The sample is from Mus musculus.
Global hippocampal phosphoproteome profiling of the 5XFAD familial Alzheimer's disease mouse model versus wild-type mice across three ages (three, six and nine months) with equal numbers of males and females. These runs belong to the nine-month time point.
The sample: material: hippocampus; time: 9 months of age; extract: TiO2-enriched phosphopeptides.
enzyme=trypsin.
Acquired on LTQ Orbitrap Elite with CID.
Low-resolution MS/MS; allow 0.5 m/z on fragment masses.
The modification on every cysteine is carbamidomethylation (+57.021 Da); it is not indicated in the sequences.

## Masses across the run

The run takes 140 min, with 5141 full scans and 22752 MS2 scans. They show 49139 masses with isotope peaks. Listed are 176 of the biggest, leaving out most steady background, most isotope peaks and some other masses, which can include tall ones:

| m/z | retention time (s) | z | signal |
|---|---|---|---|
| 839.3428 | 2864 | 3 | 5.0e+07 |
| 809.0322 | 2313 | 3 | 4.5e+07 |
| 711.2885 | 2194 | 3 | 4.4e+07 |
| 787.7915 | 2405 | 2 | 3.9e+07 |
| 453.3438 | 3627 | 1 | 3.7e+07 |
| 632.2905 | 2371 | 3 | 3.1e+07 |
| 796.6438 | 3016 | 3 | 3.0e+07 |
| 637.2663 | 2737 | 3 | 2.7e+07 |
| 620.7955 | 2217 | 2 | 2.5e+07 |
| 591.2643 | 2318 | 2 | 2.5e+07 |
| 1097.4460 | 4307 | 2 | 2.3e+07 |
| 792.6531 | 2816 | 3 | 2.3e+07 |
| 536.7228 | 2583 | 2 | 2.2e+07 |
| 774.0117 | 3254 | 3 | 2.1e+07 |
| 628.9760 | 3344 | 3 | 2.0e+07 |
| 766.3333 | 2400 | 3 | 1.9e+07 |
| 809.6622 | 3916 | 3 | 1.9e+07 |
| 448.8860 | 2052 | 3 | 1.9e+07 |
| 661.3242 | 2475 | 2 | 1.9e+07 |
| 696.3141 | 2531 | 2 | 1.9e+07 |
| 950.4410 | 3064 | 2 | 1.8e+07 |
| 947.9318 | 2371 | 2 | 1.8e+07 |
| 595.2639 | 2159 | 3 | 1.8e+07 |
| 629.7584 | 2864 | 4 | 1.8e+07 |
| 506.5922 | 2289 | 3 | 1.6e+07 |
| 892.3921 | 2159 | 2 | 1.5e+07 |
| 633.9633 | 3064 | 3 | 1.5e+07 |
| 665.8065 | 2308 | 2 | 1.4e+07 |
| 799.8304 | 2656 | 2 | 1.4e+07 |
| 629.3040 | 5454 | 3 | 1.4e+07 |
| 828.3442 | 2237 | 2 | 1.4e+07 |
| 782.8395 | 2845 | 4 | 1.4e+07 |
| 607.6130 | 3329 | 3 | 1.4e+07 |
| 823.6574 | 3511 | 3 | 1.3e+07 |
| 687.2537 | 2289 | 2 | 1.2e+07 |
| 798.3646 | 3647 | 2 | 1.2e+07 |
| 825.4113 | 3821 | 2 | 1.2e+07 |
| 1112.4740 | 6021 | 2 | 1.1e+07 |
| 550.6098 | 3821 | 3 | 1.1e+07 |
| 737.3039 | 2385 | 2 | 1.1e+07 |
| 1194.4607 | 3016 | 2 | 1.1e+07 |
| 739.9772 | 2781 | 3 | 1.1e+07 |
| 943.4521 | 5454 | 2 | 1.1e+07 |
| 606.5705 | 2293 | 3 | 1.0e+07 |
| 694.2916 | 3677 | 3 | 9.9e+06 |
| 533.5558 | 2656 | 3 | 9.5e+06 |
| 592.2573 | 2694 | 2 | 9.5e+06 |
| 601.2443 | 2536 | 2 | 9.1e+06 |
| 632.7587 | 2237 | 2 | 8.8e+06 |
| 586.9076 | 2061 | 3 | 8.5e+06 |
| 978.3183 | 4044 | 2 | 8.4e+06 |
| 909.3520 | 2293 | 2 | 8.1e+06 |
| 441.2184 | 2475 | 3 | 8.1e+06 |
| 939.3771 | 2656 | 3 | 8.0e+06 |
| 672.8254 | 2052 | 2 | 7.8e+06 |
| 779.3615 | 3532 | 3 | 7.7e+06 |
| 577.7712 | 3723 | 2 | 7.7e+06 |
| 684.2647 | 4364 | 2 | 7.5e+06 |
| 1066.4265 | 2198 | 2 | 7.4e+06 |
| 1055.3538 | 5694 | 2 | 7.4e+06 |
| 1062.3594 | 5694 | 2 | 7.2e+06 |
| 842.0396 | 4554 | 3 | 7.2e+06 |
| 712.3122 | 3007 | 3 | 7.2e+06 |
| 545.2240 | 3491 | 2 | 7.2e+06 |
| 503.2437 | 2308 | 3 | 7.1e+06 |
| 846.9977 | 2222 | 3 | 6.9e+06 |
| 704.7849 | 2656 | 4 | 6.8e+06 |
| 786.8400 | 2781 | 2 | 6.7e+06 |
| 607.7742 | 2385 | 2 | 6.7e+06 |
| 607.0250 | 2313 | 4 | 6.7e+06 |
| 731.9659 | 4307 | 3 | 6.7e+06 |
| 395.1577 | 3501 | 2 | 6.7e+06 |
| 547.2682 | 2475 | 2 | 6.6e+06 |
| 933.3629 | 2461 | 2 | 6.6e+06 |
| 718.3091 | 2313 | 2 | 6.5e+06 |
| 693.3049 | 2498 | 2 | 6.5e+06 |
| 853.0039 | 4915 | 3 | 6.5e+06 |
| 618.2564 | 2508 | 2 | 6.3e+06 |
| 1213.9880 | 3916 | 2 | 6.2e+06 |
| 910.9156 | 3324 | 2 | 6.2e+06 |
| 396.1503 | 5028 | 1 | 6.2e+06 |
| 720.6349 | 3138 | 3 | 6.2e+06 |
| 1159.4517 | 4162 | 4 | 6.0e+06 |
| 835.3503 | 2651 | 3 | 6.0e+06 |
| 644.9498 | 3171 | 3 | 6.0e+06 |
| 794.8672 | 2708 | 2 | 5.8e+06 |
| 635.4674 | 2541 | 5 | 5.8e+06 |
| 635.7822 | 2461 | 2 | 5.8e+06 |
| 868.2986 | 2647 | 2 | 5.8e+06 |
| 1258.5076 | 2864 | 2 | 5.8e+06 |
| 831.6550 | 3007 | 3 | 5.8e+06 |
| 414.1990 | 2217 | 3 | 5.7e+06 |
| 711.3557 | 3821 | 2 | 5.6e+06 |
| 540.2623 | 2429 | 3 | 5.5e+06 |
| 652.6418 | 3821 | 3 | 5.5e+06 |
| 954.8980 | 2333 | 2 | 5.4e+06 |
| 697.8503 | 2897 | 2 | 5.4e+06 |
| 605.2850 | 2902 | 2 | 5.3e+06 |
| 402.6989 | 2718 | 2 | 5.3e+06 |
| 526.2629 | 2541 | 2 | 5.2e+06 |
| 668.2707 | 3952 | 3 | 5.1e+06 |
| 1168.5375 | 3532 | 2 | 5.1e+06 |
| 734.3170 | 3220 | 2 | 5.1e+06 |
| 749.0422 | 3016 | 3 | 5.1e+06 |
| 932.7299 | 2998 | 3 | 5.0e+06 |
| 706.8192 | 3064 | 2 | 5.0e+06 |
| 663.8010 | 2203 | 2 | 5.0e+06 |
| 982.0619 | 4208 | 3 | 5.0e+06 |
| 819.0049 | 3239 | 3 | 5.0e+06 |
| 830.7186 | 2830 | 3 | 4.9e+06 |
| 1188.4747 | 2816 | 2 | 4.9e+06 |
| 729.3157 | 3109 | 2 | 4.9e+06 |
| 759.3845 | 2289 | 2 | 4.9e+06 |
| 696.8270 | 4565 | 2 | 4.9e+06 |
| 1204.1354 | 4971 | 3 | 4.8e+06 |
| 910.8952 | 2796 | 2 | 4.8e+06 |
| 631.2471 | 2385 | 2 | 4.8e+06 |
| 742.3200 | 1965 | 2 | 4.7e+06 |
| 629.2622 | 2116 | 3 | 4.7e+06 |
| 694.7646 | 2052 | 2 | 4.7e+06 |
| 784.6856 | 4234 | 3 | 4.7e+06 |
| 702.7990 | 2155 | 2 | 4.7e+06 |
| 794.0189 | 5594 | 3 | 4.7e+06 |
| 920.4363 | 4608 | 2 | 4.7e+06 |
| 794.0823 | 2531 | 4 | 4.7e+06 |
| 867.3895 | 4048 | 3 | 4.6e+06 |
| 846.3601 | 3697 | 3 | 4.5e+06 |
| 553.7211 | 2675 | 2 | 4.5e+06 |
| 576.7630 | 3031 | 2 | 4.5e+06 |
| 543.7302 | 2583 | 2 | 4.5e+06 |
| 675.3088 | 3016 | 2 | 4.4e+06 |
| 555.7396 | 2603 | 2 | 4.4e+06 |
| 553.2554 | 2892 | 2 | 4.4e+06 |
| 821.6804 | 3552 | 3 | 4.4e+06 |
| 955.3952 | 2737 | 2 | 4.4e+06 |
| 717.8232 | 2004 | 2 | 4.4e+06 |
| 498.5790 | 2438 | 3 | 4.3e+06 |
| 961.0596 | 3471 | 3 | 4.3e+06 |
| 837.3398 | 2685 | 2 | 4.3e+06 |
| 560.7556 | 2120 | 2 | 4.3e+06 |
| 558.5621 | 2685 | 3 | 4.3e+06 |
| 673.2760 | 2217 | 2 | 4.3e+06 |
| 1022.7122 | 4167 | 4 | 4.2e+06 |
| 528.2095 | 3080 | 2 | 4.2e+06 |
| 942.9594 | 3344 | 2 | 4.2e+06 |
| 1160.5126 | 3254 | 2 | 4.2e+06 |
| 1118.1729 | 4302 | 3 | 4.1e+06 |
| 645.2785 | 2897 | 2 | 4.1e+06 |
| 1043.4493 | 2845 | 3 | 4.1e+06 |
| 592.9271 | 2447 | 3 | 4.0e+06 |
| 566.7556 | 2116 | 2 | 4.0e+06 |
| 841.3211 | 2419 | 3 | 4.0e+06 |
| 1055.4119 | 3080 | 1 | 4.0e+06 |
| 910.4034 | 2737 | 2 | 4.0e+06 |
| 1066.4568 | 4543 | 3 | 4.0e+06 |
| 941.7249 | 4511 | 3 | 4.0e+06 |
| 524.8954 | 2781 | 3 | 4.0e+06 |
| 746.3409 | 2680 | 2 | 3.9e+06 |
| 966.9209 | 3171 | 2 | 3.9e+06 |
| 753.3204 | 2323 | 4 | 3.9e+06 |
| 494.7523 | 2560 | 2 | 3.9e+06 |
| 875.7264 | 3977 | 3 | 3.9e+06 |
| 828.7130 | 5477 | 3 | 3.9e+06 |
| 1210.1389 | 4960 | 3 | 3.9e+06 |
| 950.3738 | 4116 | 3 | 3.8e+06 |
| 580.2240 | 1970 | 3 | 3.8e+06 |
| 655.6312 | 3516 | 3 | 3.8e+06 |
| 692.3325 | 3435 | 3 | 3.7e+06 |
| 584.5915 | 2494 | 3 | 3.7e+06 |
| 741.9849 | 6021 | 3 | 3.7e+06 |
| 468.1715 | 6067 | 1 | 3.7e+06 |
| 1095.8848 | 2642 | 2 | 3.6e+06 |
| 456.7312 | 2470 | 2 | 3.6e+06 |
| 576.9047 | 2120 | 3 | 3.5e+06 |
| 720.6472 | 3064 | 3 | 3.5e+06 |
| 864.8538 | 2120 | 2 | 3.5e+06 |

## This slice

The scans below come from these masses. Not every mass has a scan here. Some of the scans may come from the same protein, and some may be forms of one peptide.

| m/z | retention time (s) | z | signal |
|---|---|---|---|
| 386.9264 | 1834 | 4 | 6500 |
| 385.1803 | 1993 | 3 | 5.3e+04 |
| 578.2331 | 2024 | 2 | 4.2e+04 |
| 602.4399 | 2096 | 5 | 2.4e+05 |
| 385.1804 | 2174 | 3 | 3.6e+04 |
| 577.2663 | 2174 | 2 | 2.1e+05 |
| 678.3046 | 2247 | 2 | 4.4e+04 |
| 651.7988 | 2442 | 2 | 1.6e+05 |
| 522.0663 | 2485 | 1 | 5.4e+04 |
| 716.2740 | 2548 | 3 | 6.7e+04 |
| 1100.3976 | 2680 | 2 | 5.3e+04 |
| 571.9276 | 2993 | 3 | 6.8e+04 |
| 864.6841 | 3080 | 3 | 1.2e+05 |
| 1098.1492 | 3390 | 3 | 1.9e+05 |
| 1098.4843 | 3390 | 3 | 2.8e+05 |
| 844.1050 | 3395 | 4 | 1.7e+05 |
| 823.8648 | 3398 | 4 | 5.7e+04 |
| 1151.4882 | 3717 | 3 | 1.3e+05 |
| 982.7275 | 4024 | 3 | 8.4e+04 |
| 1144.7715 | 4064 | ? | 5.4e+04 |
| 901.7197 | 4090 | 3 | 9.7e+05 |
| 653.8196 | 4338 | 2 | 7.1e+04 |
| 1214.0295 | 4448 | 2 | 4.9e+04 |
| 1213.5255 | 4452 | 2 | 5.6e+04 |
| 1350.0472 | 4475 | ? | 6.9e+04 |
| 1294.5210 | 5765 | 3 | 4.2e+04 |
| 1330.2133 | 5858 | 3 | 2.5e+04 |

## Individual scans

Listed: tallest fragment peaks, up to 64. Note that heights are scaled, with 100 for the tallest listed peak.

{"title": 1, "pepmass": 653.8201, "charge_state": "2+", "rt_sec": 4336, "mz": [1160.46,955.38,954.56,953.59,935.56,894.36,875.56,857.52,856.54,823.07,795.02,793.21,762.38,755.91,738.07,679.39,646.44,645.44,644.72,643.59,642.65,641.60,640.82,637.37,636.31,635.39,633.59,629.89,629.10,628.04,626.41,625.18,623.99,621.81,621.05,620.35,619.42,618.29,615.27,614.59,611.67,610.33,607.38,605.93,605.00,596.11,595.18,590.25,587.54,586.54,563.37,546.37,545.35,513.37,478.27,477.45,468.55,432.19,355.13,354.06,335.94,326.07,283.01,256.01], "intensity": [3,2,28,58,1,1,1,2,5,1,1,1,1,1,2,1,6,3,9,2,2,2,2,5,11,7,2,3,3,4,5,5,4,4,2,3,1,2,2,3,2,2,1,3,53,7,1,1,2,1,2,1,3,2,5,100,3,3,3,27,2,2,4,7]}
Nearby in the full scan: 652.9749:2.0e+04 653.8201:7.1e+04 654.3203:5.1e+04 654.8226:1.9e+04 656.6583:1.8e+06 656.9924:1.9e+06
Best match: no peptide assigned

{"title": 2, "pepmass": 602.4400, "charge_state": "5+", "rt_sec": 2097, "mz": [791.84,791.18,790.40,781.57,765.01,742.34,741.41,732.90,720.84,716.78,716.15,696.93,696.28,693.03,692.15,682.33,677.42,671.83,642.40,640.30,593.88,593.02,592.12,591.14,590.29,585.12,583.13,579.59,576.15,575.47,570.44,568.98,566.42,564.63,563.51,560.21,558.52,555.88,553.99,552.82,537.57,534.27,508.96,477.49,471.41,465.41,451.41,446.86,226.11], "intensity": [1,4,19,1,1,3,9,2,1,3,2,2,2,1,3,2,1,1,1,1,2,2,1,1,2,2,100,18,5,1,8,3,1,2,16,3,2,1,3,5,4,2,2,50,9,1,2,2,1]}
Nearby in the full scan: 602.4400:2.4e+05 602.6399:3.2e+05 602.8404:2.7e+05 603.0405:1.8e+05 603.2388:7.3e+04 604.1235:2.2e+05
Best match: KGS[+79.9663]LDS[+79.9663]DNDDEKDPQHSSNATHHADK (very weak); else KGS[+79.9663]LDSDNDDEKDPQHS[+79.9663]SNATHHADK (very weak); else KGS[+79.9663]LDSDNDDEKDPQHSS[+79.9663]NATHHADK (very weak); else KGSLDS[+79.9663]DNDDEKDPQHS[+79.9663]SNATHHADK (very weak)
Too few site-determining ions to place the modification firmly.
Fragment annotation, assuming the first: 534.27 [y10++], 477.49 [y13+++], 716.15 [y19+++], 732.90 [b12++], 790.40 [b13++], 471.41 [y13-H2O+++], 741.41 [b13-H3PO4++], 583.13 [p-H3PO4^5]

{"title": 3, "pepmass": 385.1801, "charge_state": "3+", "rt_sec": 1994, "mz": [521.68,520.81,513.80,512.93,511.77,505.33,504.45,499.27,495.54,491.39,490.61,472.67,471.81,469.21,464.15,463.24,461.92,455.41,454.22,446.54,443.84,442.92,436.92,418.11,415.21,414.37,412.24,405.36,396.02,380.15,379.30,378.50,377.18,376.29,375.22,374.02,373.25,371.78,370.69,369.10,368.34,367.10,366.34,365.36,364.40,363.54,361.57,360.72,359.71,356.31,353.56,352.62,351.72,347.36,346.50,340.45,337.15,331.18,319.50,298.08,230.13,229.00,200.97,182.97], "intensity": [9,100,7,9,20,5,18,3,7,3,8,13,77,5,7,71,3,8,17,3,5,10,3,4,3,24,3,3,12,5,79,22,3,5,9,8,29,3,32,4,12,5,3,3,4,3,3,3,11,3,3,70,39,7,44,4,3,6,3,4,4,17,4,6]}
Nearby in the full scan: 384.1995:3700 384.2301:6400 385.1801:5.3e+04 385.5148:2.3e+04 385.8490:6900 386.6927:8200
Best match: LDS[+79.9663]PSRSPSK (strong)
Fragment annotation: 463.24 [y8++], 520.81 [y9++], 229.00 [b2], 396.02 [b3], 504.45 [b9++], 414.37 [y8-H3PO4++], 471.81 [y9-H3PO4++], 359.71 [b6-H2O++], 352.62 [p-H3PO4+++], 379.30 [p-H2O+++]

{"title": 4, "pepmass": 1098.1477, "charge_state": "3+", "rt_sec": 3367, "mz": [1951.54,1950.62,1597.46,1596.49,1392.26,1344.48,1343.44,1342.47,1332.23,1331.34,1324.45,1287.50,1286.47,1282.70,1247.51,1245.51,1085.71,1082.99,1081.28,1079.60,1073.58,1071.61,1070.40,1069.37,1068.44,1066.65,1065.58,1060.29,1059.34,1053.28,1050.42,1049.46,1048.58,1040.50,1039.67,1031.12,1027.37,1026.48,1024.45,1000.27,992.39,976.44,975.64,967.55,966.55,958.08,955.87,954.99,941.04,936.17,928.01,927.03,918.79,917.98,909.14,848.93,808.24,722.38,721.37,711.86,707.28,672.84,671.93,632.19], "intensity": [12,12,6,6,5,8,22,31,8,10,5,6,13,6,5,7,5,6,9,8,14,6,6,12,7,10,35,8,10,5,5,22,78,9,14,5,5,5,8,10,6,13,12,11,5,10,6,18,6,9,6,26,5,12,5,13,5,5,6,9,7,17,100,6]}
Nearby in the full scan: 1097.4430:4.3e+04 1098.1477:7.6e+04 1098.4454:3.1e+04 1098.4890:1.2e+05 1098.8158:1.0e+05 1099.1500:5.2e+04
Best match: SSTEARPGTS[+79.9663]TAGTPDGPEAPPGPDASPDASFGK (very weak); else SS[+79.9663]TEARPGTSTAGTPDGPEAPPGPDASPDASFGK (very weak); else SSTEARPGT[+79.9663]STAGTPDGPEAPPGPDASPDASFGK (very weak); else SSTEARPGTSTAGT[+79.9663]PDGPEAPPGPDASPDASFGK (very weak)
Too few site-determining ions to place the modification firmly.
Fragment annotation, assuming the first: 721.37 [y7], 808.24 [y8], 1342.47 [y14], 671.93 [y14++], 707.28 [y15++], 848.93 [y18++], 954.99 [y20++], 1331.34 [y28++], 632.19 [b6], 1596.49 [b16], 1950.62 [b20], 927.03 [b20-H3PO4++], 975.64 [b21-H3PO4++], 1026.48 [a10], 1024.45 [b21++ or b22-H3PO4++], 1069.37 [y23++ or y33+++], 1065.58 [p-H3PO4+++], 1343.44 [y14 iso1], 1597.46 [b16 iso1], 1951.54 [b20 iso1]

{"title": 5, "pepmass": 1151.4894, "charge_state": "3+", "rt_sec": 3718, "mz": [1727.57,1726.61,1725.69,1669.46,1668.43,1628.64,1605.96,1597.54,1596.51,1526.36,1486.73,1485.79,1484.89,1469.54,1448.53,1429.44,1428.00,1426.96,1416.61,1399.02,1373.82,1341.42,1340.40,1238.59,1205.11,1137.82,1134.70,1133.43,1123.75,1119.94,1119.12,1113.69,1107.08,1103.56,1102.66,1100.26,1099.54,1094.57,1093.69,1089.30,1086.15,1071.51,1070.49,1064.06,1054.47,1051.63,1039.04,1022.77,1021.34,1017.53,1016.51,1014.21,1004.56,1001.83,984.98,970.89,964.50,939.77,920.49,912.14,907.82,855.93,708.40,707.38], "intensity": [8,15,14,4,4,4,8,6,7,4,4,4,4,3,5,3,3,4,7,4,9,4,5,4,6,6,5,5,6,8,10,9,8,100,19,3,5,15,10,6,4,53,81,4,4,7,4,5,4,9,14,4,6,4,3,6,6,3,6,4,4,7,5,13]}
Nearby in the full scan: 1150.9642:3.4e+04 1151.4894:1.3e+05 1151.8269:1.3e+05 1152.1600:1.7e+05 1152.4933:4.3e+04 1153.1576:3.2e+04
Best match: LEEGVAS[+79.9663]DEEEAEGAEPGSAPGQEPEAPPPATPQ (strong)
Fragment annotation: 707.38 [y7], 1004.56 [y10], 1133.43 [y11], 1725.69 [b16], 1373.82 [b27++], 1119.12 [p-H3PO4+++], 708.40 [y7 iso1], 1726.61 [b16 iso1]

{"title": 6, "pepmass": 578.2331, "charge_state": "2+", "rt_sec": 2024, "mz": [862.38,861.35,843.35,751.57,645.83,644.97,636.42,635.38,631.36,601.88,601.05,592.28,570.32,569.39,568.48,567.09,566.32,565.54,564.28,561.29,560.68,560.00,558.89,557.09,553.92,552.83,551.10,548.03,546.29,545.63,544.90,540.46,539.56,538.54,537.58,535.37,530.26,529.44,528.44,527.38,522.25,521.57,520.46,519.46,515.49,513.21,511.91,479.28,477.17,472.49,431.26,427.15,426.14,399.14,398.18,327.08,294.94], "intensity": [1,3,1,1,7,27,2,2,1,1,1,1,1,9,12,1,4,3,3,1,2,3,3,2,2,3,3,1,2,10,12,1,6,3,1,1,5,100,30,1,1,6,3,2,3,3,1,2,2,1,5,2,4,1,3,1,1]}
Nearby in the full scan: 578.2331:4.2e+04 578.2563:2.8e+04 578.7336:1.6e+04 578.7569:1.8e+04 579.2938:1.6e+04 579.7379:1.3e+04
Best match: [+42.0106]-AT[+79.9663]PEASGSGEK (very strong)
Fragment annotation: 477.17 [y5], 861.35 [y9], 431.26 [y9++], 529.44 [p-H3PO4++]

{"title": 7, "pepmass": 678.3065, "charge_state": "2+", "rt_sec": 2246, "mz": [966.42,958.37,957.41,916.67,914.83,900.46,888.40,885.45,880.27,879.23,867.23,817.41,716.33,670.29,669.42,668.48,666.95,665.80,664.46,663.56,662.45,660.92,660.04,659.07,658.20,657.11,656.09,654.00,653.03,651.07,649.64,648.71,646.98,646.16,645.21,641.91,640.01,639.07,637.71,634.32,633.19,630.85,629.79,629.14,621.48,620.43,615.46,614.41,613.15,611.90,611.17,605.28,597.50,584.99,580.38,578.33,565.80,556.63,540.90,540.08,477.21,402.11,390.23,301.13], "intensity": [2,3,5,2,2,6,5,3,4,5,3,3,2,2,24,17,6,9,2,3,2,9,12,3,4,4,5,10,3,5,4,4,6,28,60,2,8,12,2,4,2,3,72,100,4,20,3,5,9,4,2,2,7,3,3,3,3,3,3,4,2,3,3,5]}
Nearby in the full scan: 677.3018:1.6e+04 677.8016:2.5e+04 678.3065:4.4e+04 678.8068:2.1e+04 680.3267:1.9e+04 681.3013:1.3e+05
Best match: M[+15.9949]ELSPSRAS[+79.9663]PGK (strong)
Fragment annotation: 301.13 [y3], 879.23 [y8], 966.42 [y9], 477.21 [b4], 817.41 [b7], 888.40 [b8], 957.41 [b9-H3PO4], 629.14 [p-H3PO4++], 669.42 [p-H2O++], 958.37 [b9-H3PO4 iso1]

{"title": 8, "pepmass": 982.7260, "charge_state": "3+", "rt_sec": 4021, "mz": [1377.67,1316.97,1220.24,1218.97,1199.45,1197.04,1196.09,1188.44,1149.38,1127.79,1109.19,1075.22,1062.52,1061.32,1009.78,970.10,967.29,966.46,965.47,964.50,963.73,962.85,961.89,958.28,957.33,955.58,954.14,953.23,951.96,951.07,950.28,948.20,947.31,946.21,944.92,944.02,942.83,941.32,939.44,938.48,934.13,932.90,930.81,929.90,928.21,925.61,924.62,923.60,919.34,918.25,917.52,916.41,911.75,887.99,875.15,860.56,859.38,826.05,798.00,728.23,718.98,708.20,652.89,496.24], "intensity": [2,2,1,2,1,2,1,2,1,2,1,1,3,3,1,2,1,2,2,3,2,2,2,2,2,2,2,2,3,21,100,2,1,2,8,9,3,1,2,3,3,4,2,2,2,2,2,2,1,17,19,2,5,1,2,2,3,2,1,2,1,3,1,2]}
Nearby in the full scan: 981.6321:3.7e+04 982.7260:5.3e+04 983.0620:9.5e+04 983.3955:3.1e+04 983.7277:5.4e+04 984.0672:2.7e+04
Best match: HGYQLEMGS[+79.9663]DVDTETEGAAS[+79.9663]PDHALR (strong)
Fragment annotation: 875.15 [y7], 918.25 [y24+++], 859.38 [b7], 950.28 [p-H3PO4+++], 860.56 [b7 iso1]

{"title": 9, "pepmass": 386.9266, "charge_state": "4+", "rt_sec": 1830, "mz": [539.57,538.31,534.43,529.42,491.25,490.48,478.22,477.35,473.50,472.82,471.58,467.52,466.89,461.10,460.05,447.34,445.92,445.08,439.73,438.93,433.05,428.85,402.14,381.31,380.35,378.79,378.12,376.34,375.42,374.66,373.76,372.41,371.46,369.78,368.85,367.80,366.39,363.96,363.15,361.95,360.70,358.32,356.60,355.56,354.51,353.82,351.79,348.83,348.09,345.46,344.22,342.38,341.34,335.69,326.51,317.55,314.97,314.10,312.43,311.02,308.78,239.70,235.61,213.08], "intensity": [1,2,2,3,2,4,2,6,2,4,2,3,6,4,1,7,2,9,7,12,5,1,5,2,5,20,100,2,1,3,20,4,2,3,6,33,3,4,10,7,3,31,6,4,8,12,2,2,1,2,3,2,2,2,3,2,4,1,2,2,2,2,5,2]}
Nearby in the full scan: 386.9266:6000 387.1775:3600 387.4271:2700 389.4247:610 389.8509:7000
Best match: DPQHSSNATHHADK (very strong)
Fragment annotation: 445.08 [y12+++]

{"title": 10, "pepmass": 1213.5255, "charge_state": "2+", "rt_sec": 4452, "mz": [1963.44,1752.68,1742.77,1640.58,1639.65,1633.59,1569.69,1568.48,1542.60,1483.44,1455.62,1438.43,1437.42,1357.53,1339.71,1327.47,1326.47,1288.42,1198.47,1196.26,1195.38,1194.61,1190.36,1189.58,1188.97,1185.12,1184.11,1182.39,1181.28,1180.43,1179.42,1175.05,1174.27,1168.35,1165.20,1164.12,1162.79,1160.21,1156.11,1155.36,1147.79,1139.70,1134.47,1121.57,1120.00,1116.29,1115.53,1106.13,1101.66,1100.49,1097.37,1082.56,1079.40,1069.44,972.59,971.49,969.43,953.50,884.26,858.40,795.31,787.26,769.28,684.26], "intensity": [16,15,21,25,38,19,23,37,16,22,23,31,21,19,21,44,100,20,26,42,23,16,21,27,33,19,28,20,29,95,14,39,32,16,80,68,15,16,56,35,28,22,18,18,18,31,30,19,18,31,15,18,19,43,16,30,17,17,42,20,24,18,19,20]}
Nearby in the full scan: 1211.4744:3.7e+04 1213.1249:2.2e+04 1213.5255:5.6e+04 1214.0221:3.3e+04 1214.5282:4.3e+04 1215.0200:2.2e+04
Best match: LAGDMGELALEGAEGQAEGST[+79.9663]PDK (weak); else LAGDMGELALEGAEGQAEGS[+79.9663]TPDK (very weak)
Too few site-determining ions to place the modification firmly.
Fragment annotation, assuming the first: 684.26 [y6], 884.26 [y8], 1069.44 [y10], 1198.47 [y11], 1326.47 [y13], 1455.62 [y14], 1568.48 [y15], 1639.65 [y16], 1752.68 [y17], 1121.57 [y22++], 787.26 [b8], 858.40 [b9], 971.49 [b10], 1542.60 [b16], 1742.77 [b18], 795.31 [y7-H2O], 1180.43 [y11-H2O], 769.28 [b8-H2O], 953.50 [b10-H2O], 1082.56 [b11-H2O], 1100.49 [b11 or y11-H3PO4], 1357.53 [y14-H3PO4 or b14], 1164.12 [p-H3PO4++], 972.59 [b10 iso1], 1181.28 [y11-H2O iso1], 1327.47 [y13 iso1], 1640.58 [y16 iso1]

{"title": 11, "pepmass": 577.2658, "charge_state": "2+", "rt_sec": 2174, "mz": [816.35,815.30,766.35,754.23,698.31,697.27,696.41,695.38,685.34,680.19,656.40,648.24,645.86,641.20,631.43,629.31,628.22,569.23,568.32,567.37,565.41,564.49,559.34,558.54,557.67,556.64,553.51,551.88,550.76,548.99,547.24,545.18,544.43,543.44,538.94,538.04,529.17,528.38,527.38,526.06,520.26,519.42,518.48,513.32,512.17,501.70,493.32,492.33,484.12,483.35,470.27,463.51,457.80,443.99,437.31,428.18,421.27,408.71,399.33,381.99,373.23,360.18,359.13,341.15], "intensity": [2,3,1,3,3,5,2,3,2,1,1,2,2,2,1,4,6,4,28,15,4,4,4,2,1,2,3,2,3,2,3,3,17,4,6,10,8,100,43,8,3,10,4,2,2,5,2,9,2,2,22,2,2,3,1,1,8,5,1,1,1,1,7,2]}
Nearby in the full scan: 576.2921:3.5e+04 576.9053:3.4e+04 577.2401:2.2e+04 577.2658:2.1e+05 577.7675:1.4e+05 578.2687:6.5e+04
Best match: VDGKLDS[+79.9663]PSR (strong)
Fragment annotation: 359.13 [y3], 526.06 [y4], 641.20 [y5], 754.23 [y6], 470.27 [y8++], 527.38 [y9++], 513.32 [b5], 628.22 [b6], 341.15 [y3-H2O], 428.18 [y4-H3PO4], 421.27 [y8-H3PO4++], 697.27 [b7-H3PO4], 528.38 [p-H3PO4++], 568.32 [p-H2O++], 360.18 [y3 iso1]

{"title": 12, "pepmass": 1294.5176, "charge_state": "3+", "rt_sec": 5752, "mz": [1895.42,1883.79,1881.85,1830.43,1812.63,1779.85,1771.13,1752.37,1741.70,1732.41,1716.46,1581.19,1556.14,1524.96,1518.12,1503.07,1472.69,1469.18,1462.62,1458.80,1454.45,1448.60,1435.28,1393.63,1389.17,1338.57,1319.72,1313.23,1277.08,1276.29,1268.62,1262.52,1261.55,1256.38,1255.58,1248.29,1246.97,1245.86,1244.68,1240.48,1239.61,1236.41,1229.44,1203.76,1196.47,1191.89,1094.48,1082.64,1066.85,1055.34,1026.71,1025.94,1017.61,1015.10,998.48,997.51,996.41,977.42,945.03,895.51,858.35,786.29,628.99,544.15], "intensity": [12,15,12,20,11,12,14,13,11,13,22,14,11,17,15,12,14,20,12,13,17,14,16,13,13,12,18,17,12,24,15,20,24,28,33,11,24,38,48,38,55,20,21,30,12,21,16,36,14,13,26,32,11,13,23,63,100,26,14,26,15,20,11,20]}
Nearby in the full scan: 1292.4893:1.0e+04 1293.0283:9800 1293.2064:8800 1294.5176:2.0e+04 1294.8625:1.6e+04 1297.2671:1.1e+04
Best match: DNPAFS[+79.9663]MLNDSDDDVIYGS[+79.9663]DYEEMPLQNGQAIR as its M+2 isotope (weak); else DNPAFSMLNDS[+79.9663]DDDVIYGS[+79.9663]DYEEMPLQNGQAIR as its M+2 isotope (very weak); else DNPAFSMLN[+0.9840]DS[+79.9663]DDDVIYGS[+79.9663]DYEEMPLQNGQAIR as its M+1 isotope (very weak)
Fragment annotation, assuming the first: 544.15 [y5], 786.29 [y7], 996.41 [y9], 1025.94 [y17++], 1082.64 [y18++], 1462.62 [y25++], 1741.70 [y29++], 1716.46 [b15], 1248.29 [b21++], 1812.63 [y15-H2O], 895.51 [y16-H3PO4++], 1255.58 [y22-H3PO4++], 1393.63 [b24-H3PO4++], 997.51 [y9 iso1]

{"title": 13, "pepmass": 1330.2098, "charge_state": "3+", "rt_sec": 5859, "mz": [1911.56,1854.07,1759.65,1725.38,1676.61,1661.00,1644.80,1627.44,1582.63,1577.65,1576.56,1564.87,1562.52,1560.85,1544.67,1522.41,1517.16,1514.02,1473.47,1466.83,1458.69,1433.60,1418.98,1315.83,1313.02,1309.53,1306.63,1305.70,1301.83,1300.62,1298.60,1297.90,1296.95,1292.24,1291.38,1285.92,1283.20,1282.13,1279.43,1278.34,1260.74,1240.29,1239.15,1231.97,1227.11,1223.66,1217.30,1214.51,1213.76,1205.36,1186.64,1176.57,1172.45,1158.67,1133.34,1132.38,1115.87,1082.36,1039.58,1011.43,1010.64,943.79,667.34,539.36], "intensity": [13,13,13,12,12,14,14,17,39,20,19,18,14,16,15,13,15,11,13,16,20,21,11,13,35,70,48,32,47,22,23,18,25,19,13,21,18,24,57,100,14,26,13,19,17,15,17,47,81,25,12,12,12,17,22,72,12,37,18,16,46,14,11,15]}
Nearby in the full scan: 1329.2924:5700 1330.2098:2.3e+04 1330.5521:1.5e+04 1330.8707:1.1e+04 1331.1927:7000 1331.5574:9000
Best match: NMQPT[+79.9663]ESADS[+79.9663]LVEYGEGDQSIFN[+0.9840]EDGSFIGAYTGAK (very weak); else NMQPTES[+79.9663]ADS[+79.9663]LVEYGEGDQSIFNEDGSFIGAYTGAK as its M+1 isotope (very weak); else NMQPT[+79.9663]ESADS[+79.9663]LVEYGEGDQSIFNEDGSFIGAYTGAK as its M+1 isotope (very weak); else NMQPT[+79.9663]ES[+79.9663]ADSLVEYGEGDQSIFNEDGSFIGAYTGAK as its M+1 isotope (very weak)
Fragment annotation, assuming the first: 539.36 [y5], 667.34 [y7], 1186.64 [y12], 1315.83 [y13], 1577.65 [y15], 1010.64 [y19++], 1039.58 [y20++], 1132.38 [y22++], 1213.76 [y23++], 1278.34 [y24++], 1433.60 [b12], 1562.52 [b13], 1911.56 [b16], 1298.60 [y13-NH3], 1544.67 [b13-H2O], 1676.61 [b31-H3PO4++]

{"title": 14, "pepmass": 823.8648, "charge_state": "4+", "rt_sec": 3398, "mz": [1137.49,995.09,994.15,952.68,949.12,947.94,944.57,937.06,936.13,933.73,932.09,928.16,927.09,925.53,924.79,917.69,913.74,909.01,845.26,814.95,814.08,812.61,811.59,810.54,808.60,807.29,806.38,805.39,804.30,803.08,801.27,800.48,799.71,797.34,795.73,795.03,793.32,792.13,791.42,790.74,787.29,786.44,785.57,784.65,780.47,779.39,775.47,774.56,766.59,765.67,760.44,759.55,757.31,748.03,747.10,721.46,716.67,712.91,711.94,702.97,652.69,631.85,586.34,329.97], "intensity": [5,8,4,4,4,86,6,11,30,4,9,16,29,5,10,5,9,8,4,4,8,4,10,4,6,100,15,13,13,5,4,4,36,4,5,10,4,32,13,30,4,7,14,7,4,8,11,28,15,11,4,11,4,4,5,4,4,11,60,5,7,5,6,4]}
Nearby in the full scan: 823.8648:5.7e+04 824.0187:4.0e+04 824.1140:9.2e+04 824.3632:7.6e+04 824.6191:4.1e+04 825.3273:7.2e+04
Best match: SSTEARPGTSTAGTPDGPEAPPGPDAS[+79.9663]PDASFGK (moderate); else SSTEARPGTSTAGTPDGPEAPPGPDASPDAS[+79.9663]FGK (very weak)
Too few site-determining ions to place the modification firmly.
Fragment annotation, assuming the first: 721.46 [y7], 711.94 [y14++], 995.09 [y20++], 936.13 [b20++], 811.59 [y17-H3PO4++], 927.09 [b20-H2O++], 799.71 [p-H3PO4++++]

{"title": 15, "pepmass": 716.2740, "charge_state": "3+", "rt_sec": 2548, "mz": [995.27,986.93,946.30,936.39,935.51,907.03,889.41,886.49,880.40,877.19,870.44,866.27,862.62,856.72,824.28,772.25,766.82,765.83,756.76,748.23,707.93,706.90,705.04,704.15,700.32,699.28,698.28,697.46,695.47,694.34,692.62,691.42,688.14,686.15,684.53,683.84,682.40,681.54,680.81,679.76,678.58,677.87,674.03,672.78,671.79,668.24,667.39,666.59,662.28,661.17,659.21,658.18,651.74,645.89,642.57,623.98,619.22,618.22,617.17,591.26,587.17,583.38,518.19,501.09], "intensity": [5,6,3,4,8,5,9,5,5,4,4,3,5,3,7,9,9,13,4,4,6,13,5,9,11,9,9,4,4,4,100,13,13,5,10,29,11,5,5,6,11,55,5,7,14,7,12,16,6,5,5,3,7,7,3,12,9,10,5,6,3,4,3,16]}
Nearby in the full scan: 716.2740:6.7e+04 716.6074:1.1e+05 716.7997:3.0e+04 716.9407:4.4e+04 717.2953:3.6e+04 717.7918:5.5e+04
Best match: SGPQCSS[+79.9663]PTCQEETEDVR (moderate); else SGPQCSSPT[+79.9663]CQEETEDVR (very weak)
Too few site-determining ions to place the modification firmly.
Fragment annotation, assuming the first: 518.19 [y4], 682.40 [y11++], 765.83 [y12++], 889.41 [y14++], 617.17 [b6], 700.32 [b12++], 691.42 [b12-H2O++], 683.84 [p-H3PO4+++]

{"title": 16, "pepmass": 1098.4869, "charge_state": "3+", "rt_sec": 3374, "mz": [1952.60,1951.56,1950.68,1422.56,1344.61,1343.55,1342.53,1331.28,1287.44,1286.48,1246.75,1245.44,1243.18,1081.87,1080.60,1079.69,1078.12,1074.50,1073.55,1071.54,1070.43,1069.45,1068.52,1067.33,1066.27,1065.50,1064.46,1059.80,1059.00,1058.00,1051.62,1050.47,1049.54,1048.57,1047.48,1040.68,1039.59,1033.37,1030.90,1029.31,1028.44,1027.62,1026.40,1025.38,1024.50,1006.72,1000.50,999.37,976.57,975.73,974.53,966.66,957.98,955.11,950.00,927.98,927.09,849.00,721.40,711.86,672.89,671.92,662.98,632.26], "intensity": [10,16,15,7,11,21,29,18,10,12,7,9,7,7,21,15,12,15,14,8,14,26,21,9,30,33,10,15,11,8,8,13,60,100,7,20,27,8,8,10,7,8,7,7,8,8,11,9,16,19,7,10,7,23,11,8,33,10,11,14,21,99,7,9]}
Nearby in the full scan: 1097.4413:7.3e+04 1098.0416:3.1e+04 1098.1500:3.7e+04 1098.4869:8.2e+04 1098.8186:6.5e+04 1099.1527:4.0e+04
Best match: SSTEARPGTSTAGT[+79.9663]PDGPEAPPGPDASPDASFGK as its M+1 isotope (very weak); else SSTEARPGTS[+79.9663]TAGTPDGPEAPPGPDASPDASFGK as its M+1 isotope (very weak); else SSTEARPGTST[+79.9663]AGTPDGPEAPPGPDASPDASFGK as its M+1 isotope (very weak); else SSTEARPGT[+79.9663]STAGTPDGPEAPPGPDASPDASFGK as its M+1 isotope (very weak)
Too few site-determining ions to place the modification firmly.
Fragment annotation, assuming the first: 721.40 [y7], 1245.44 [y13], 1342.53 [y14], 671.92 [y14++], 849.00 [y18++], 955.11 [y20++], 1331.28 [y28++], 1006.72 [y31+++], 1069.45 [y33+++], 632.26 [b6], 974.53 [b10], 1950.68 [b20], 1243.18 [b26++], 927.09 [b20-H3PO4++], 1422.56 [b31-H3PO4++], 1047.48 [a11], 975.73 [b21-H3PO4++ or b20++], 1065.50 [p-H3PO4+++], 1343.55 [y14 iso1], 1951.56 [b20 iso1]

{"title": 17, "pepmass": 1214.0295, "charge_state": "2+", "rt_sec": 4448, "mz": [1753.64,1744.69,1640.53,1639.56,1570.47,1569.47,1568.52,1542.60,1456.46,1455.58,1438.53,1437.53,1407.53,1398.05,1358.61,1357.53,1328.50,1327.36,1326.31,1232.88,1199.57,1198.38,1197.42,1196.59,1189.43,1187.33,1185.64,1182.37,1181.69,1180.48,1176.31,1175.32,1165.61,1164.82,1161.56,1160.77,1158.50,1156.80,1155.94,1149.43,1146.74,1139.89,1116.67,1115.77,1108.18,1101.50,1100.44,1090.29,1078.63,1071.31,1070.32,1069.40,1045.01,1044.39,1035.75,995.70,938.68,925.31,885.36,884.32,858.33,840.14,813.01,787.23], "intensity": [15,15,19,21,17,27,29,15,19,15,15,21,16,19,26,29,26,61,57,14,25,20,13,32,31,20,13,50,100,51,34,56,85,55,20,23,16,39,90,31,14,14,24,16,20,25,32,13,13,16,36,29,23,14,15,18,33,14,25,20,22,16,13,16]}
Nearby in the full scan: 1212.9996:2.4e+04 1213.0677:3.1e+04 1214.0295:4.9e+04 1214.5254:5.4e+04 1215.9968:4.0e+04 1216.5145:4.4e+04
Best match: LAGDMGELALEGAEGQAEGST[+79.9663]PDK as its M+1 isotope (weak); else LAGDMGELALEGAEGQAEGS[+79.9663]TPDK as its M+1 isotope (weak)
Too few site-determining ions to place the modification firmly.
Fragment annotation, assuming the first: 884.32 [y8], 1069.40 [y10], 1198.38 [y11], 1326.31 [y13], 1455.58 [y14], 1568.52 [y15], 1639.56 [y16], 787.23 [b8], 858.33 [b9], 1542.60 [b16], 1100.44 [b11 or y11-H3PO4], 1357.53 [b14 or y14-H3PO4], 1164.82 [p-H3PO4++], 1569.47 [y15 iso1], 1640.53 [y16 iso1]

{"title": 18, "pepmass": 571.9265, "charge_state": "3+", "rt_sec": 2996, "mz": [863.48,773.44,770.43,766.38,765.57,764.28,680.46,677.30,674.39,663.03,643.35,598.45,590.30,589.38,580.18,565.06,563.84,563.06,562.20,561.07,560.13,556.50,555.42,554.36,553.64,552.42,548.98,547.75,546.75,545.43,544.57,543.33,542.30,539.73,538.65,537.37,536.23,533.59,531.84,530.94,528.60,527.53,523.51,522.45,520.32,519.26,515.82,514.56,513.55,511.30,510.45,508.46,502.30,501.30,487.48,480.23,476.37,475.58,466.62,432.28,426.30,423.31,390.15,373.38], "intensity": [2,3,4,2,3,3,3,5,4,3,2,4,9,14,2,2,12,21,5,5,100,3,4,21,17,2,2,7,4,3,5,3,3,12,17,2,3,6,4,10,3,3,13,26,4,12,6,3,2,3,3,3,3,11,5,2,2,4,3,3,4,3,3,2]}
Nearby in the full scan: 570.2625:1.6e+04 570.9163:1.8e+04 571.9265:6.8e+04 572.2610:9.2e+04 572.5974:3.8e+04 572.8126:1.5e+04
Best match: SST[+79.9663]PLPTVSSSAENTR (weak); else S[+79.9663]STPLPTVSSSAENTR (very weak); else SS[+79.9663]TPLPTVSSSAENTR (very weak); else SSTPLPT[+79.9663]VSSSAENTR (very weak)
Too few site-determining ions to place the modification firmly.
Fragment annotation, assuming the first: 390.15 [y3], 519.26 [y4], 677.30 [y6], 863.48 [b8], 563.06 [b11++], 501.30 [y4-H2O], 589.38 [b12-H2O++], 520.32 [y4 iso1]

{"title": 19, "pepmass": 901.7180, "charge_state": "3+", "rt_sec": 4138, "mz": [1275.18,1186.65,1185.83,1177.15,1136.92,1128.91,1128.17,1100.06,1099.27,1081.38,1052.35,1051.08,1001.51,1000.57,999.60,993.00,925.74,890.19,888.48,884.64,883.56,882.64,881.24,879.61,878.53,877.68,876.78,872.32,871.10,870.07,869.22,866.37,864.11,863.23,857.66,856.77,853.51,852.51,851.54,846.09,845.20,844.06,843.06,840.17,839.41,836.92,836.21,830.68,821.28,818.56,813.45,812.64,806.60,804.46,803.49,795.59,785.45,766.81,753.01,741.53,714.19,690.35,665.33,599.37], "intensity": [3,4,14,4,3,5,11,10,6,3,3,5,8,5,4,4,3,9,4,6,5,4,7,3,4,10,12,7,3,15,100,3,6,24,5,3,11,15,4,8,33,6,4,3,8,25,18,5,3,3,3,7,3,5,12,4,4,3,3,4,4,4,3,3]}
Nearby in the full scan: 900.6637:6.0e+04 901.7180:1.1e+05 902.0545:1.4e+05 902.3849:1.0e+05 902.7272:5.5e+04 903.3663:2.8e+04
Best match: GPPDFS[+79.9663]S[+79.9663]DEEREPTPVLGSGASVGR (moderate); else GPPDFSS[+79.9663]DEEREPT[+79.9663]PVLGSGASVGR (very weak); else GPPDFS[+79.9663]SDEEREPT[+79.9663]PVLGSGASVGR (very weak)
Too few site-determining ions to place the modification firmly.
Fragment annotation, assuming the first: 690.35 [y8], 803.49 [y9], 999.60 [y11], 599.37 [y13++], 806.60 [y16++], 852.51 [b15-H3PO4++], 869.22 [p-H3PO4+++], 804.46 [y9 iso1]

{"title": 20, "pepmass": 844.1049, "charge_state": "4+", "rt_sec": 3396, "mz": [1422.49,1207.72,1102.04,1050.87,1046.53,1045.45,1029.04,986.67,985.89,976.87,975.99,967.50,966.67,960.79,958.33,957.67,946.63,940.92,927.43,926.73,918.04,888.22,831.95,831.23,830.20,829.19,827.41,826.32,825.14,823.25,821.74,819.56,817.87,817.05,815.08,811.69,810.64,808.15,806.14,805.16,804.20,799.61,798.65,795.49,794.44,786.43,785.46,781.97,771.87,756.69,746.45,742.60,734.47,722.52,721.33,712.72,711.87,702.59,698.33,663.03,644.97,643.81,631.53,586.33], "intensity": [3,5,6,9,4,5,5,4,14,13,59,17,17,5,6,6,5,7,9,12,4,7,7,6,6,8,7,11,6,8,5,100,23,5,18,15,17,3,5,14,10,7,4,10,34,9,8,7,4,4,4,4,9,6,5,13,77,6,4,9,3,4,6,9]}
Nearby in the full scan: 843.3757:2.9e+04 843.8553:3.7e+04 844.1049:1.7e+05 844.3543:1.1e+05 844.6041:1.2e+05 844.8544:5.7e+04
Best match: SSTEARPGTSTAGT[+79.9663]PDGPEAPPGPDAS[+79.9663]PDASFGK as its M+1 isotope (very weak); else SSTEARPGTS[+79.9663]TAGTPDGPEAPPGPDAS[+79.9663]PDASFGK as its M+1 isotope (very weak); else SSTEARPGTST[+79.9663]AGTPDGPEAPPGPDAS[+79.9663]PDASFGK as its M+1 isotope (very weak); else SSTEARPGT[+79.9663]STAGTPDGPEAPPGPDAS[+79.9663]PDASFGK as its M+1 isotope (very weak)
Too few site-determining ions to place the modification firmly.
Fragment annotation, assuming the first: 721.33 [y7], 888.22 [y8], 586.33 [y11++], 1422.49 [y14], 711.87 [y14++], 786.43 [b8], 975.99 [b20++], 1207.72 [b25++], 698.33 [y15-H3PO4++], 985.89 [y20-H2O++], 643.81 [b14-H3PO4++], 819.56 [p-H3PO4++++]

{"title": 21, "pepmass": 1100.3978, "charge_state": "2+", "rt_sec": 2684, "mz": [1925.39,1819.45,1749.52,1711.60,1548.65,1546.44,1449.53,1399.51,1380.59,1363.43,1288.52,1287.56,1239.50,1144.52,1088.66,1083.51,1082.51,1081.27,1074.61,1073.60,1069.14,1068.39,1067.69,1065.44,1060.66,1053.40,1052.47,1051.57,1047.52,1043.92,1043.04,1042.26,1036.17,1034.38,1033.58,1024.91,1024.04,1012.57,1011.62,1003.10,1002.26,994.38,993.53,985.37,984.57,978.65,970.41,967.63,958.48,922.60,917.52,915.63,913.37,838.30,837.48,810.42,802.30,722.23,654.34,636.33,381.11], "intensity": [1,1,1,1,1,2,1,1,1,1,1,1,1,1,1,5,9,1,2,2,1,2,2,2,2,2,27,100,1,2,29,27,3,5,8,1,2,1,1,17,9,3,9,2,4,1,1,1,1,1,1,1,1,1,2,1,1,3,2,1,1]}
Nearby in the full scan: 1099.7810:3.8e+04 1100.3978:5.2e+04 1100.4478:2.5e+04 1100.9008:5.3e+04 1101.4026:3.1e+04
Best match: APLVASDSS[+79.9663]SSGGS[+79.9663]DSEDDEK (very weak); else APLVASDSSSS[+79.9663]GGS[+79.9663]DSEDDEK (very weak); else APLVASDS[+79.9663]SSSGGS[+79.9663]DSEDDEK (very weak); else APLVASDSSS[+79.9663]SGGS[+79.9663]DSEDDEK (very weak)
Too few site-determining ions to place the modification firmly.
Fragment annotation, assuming the first: 722.23 [y6], 837.48 [y7], 1546.44 [y14], 1082.51 [b11], 1363.43 [b14], 810.42 [b9-H3PO4], 984.57 [b11-H3PO4], 1380.59 [b15-H3PO4], 1711.60 [b18-H3PO4], 1051.57 [p-H3PO4++], 838.30 [y7 iso1], 985.37 [b11-H3PO4 iso1], 1083.51 [b11 iso1]

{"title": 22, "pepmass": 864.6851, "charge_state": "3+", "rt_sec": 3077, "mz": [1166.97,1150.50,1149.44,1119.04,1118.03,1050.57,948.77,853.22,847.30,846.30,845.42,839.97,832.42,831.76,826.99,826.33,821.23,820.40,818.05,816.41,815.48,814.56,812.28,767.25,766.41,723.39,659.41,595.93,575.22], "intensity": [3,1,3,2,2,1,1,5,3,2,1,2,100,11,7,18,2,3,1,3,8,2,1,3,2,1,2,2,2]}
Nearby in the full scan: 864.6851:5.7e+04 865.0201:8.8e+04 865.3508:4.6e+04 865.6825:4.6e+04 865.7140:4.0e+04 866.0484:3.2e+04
Best match: [-17.0265]-QNGSNDSDRYS[+79.9663]DNDEDSKIELK (weak); else [-17.0265]-QNGSNDS[+79.9663]DRYSDNDEDSKIELK (very weak); else [-17.0265]-QNGS[+79.9663]NDSDRYSDNDEDSKIELK (very weak); else [-17.0265]-QNGSNDSDRYSDNDEDS[+79.9663]KIELK (very weak)
Too few site-determining ions to place the modification firmly.
Fragment annotation, assuming the first: 1166.97 [b20++], 815.48 [y7-NH3], 847.30 [y14-H3PO4++], 767.25 [b14-H3PO4++], 831.76 [b15-H3PO4++], 1118.03 [b20-H3PO4++]

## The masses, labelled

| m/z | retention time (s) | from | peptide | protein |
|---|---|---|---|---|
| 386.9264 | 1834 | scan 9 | DPQHSSNATHHADK | Slc4a4 |
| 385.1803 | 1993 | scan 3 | LDS[+79.9663]PSRSPSK | C2cd2l |
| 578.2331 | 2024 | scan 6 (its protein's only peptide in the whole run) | [+42.0106]-AT[+79.9663]PEASGSGEK | Cyb5b (rests on one peptide) |
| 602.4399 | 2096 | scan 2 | KGS[+79.9663]LDS[+79.9663]DNDDEKDPQHSSNATHHADK (only a guess) | Slc4a4, if the peptide is right |
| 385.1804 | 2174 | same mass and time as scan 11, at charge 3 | VDGKLDS[+79.9663]PSR | C2cd2l |
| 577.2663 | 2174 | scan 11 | VDGKLDS[+79.9663]PSR | C2cd2l |
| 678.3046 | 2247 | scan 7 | M[+15.9949]ELSPSRAS[+79.9663]PGK | Palmd |
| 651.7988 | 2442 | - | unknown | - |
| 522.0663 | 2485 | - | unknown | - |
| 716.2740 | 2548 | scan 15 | SGPQCSS[+79.9663]PTCQEETEDVR (site uncertain) | Palmd |
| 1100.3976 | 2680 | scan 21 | APLVASDSS[+79.9663]SSGGS[+79.9663]DSEDDEK (only a guess) | Ppp6r2, if the peptide is right |
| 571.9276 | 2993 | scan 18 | SST[+79.9663]PLPTVSSSAENTR (site uncertain) | Tmpo |
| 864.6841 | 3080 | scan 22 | [-17.0265]-QNGSNDSDRYS[+79.9663]DNDEDSKIELK (site uncertain) | Tmpo |
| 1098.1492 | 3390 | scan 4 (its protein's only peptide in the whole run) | SSTEARPGTS[+79.9663]TAGTPDGPEAPPGPDASPDASFGK (only a guess) | Pitpnm1, if the peptide is right (rests on one peptide) |
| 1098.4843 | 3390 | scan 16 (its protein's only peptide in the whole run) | SSTEARPGTSTAGT[+79.9663]PDGPEAPPGPDASPDASFGK as its M+1 isotope (only a guess) | Pitpnm1, if the peptide is right (rests on one peptide) |
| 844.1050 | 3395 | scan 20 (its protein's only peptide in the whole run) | SSTEARPGTSTAGT[+79.9663]PDGPEAPPGPDAS[+79.9663]PDASFGK as its M+1 isotope (only a guess) | Pitpnm1, if the peptide is right (rests on one peptide) |
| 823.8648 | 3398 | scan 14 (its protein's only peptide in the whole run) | SSTEARPGTSTAGTPDGPEAPPGPDAS[+79.9663]PDASFGK (site uncertain) | Pitpnm1 (rests on one peptide) |
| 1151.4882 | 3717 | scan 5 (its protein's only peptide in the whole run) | LEEGVAS[+79.9663]DEEEAEGAEPGSAPGQEPEAPPPATPQ | Myh14 (rests on one peptide) |
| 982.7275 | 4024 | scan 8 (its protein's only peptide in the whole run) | HGYQLEMGS[+79.9663]DVDTETEGAAS[+79.9663]PDHALR | Tenm1 (rests on one peptide) |
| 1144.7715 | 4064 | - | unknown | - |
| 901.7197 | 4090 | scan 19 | GPPDFS[+79.9663]S[+79.9663]DEEREPTPVLGSGASVGR (site uncertain) | Tmpo |
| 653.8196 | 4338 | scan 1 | unknown | - |
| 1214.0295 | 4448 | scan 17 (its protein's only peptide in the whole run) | LAGDMGELALEGAEGQAEGST[+79.9663]PDK as its M+1 isotope (site uncertain) | Pkig (rests on one peptide) |
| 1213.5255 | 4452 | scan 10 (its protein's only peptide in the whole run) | LAGDMGELALEGAEGQAEGST[+79.9663]PDK (site uncertain) | Pkig (rests on one peptide) |
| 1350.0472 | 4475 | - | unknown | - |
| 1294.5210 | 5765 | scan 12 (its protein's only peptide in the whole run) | DNPAFS[+79.9663]MLNDSDDDVIYGS[+79.9663]DYEEMPLQNGQAIR as its M+2 isotope (uncertain) | Tmem181a, if the peptide is right (rests on one peptide) |
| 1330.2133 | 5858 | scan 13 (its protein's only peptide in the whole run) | NMQPT[+79.9663]ESADS[+79.9663]LVEYGEGDQSIFN[+0.9840]EDGSFIGAYTGAK (only a guess) | Chl1, if the peptide is right (rests on one peptide) |

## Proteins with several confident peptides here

- Scans 3 and 11: 2 peptides of Phospholipid transfer protein C2CD2L (C2cd2l, Q80X80). These scans cover residues 458-471 of its 706 residues.
- Scans 7 and 15: 2 peptides of Palmdelphin (Palmd, Q9JHU2). These scans cover residues 367-396 of its 551 residues.
- Scans 18, 19 and 22: 3 peptides of Lamina-associated polypeptide 2, isoforms beta/delta/epsilon/gamma (Tmpo, Q61029). These scans cover residues 61-85 and 157-194 of its 452 residues.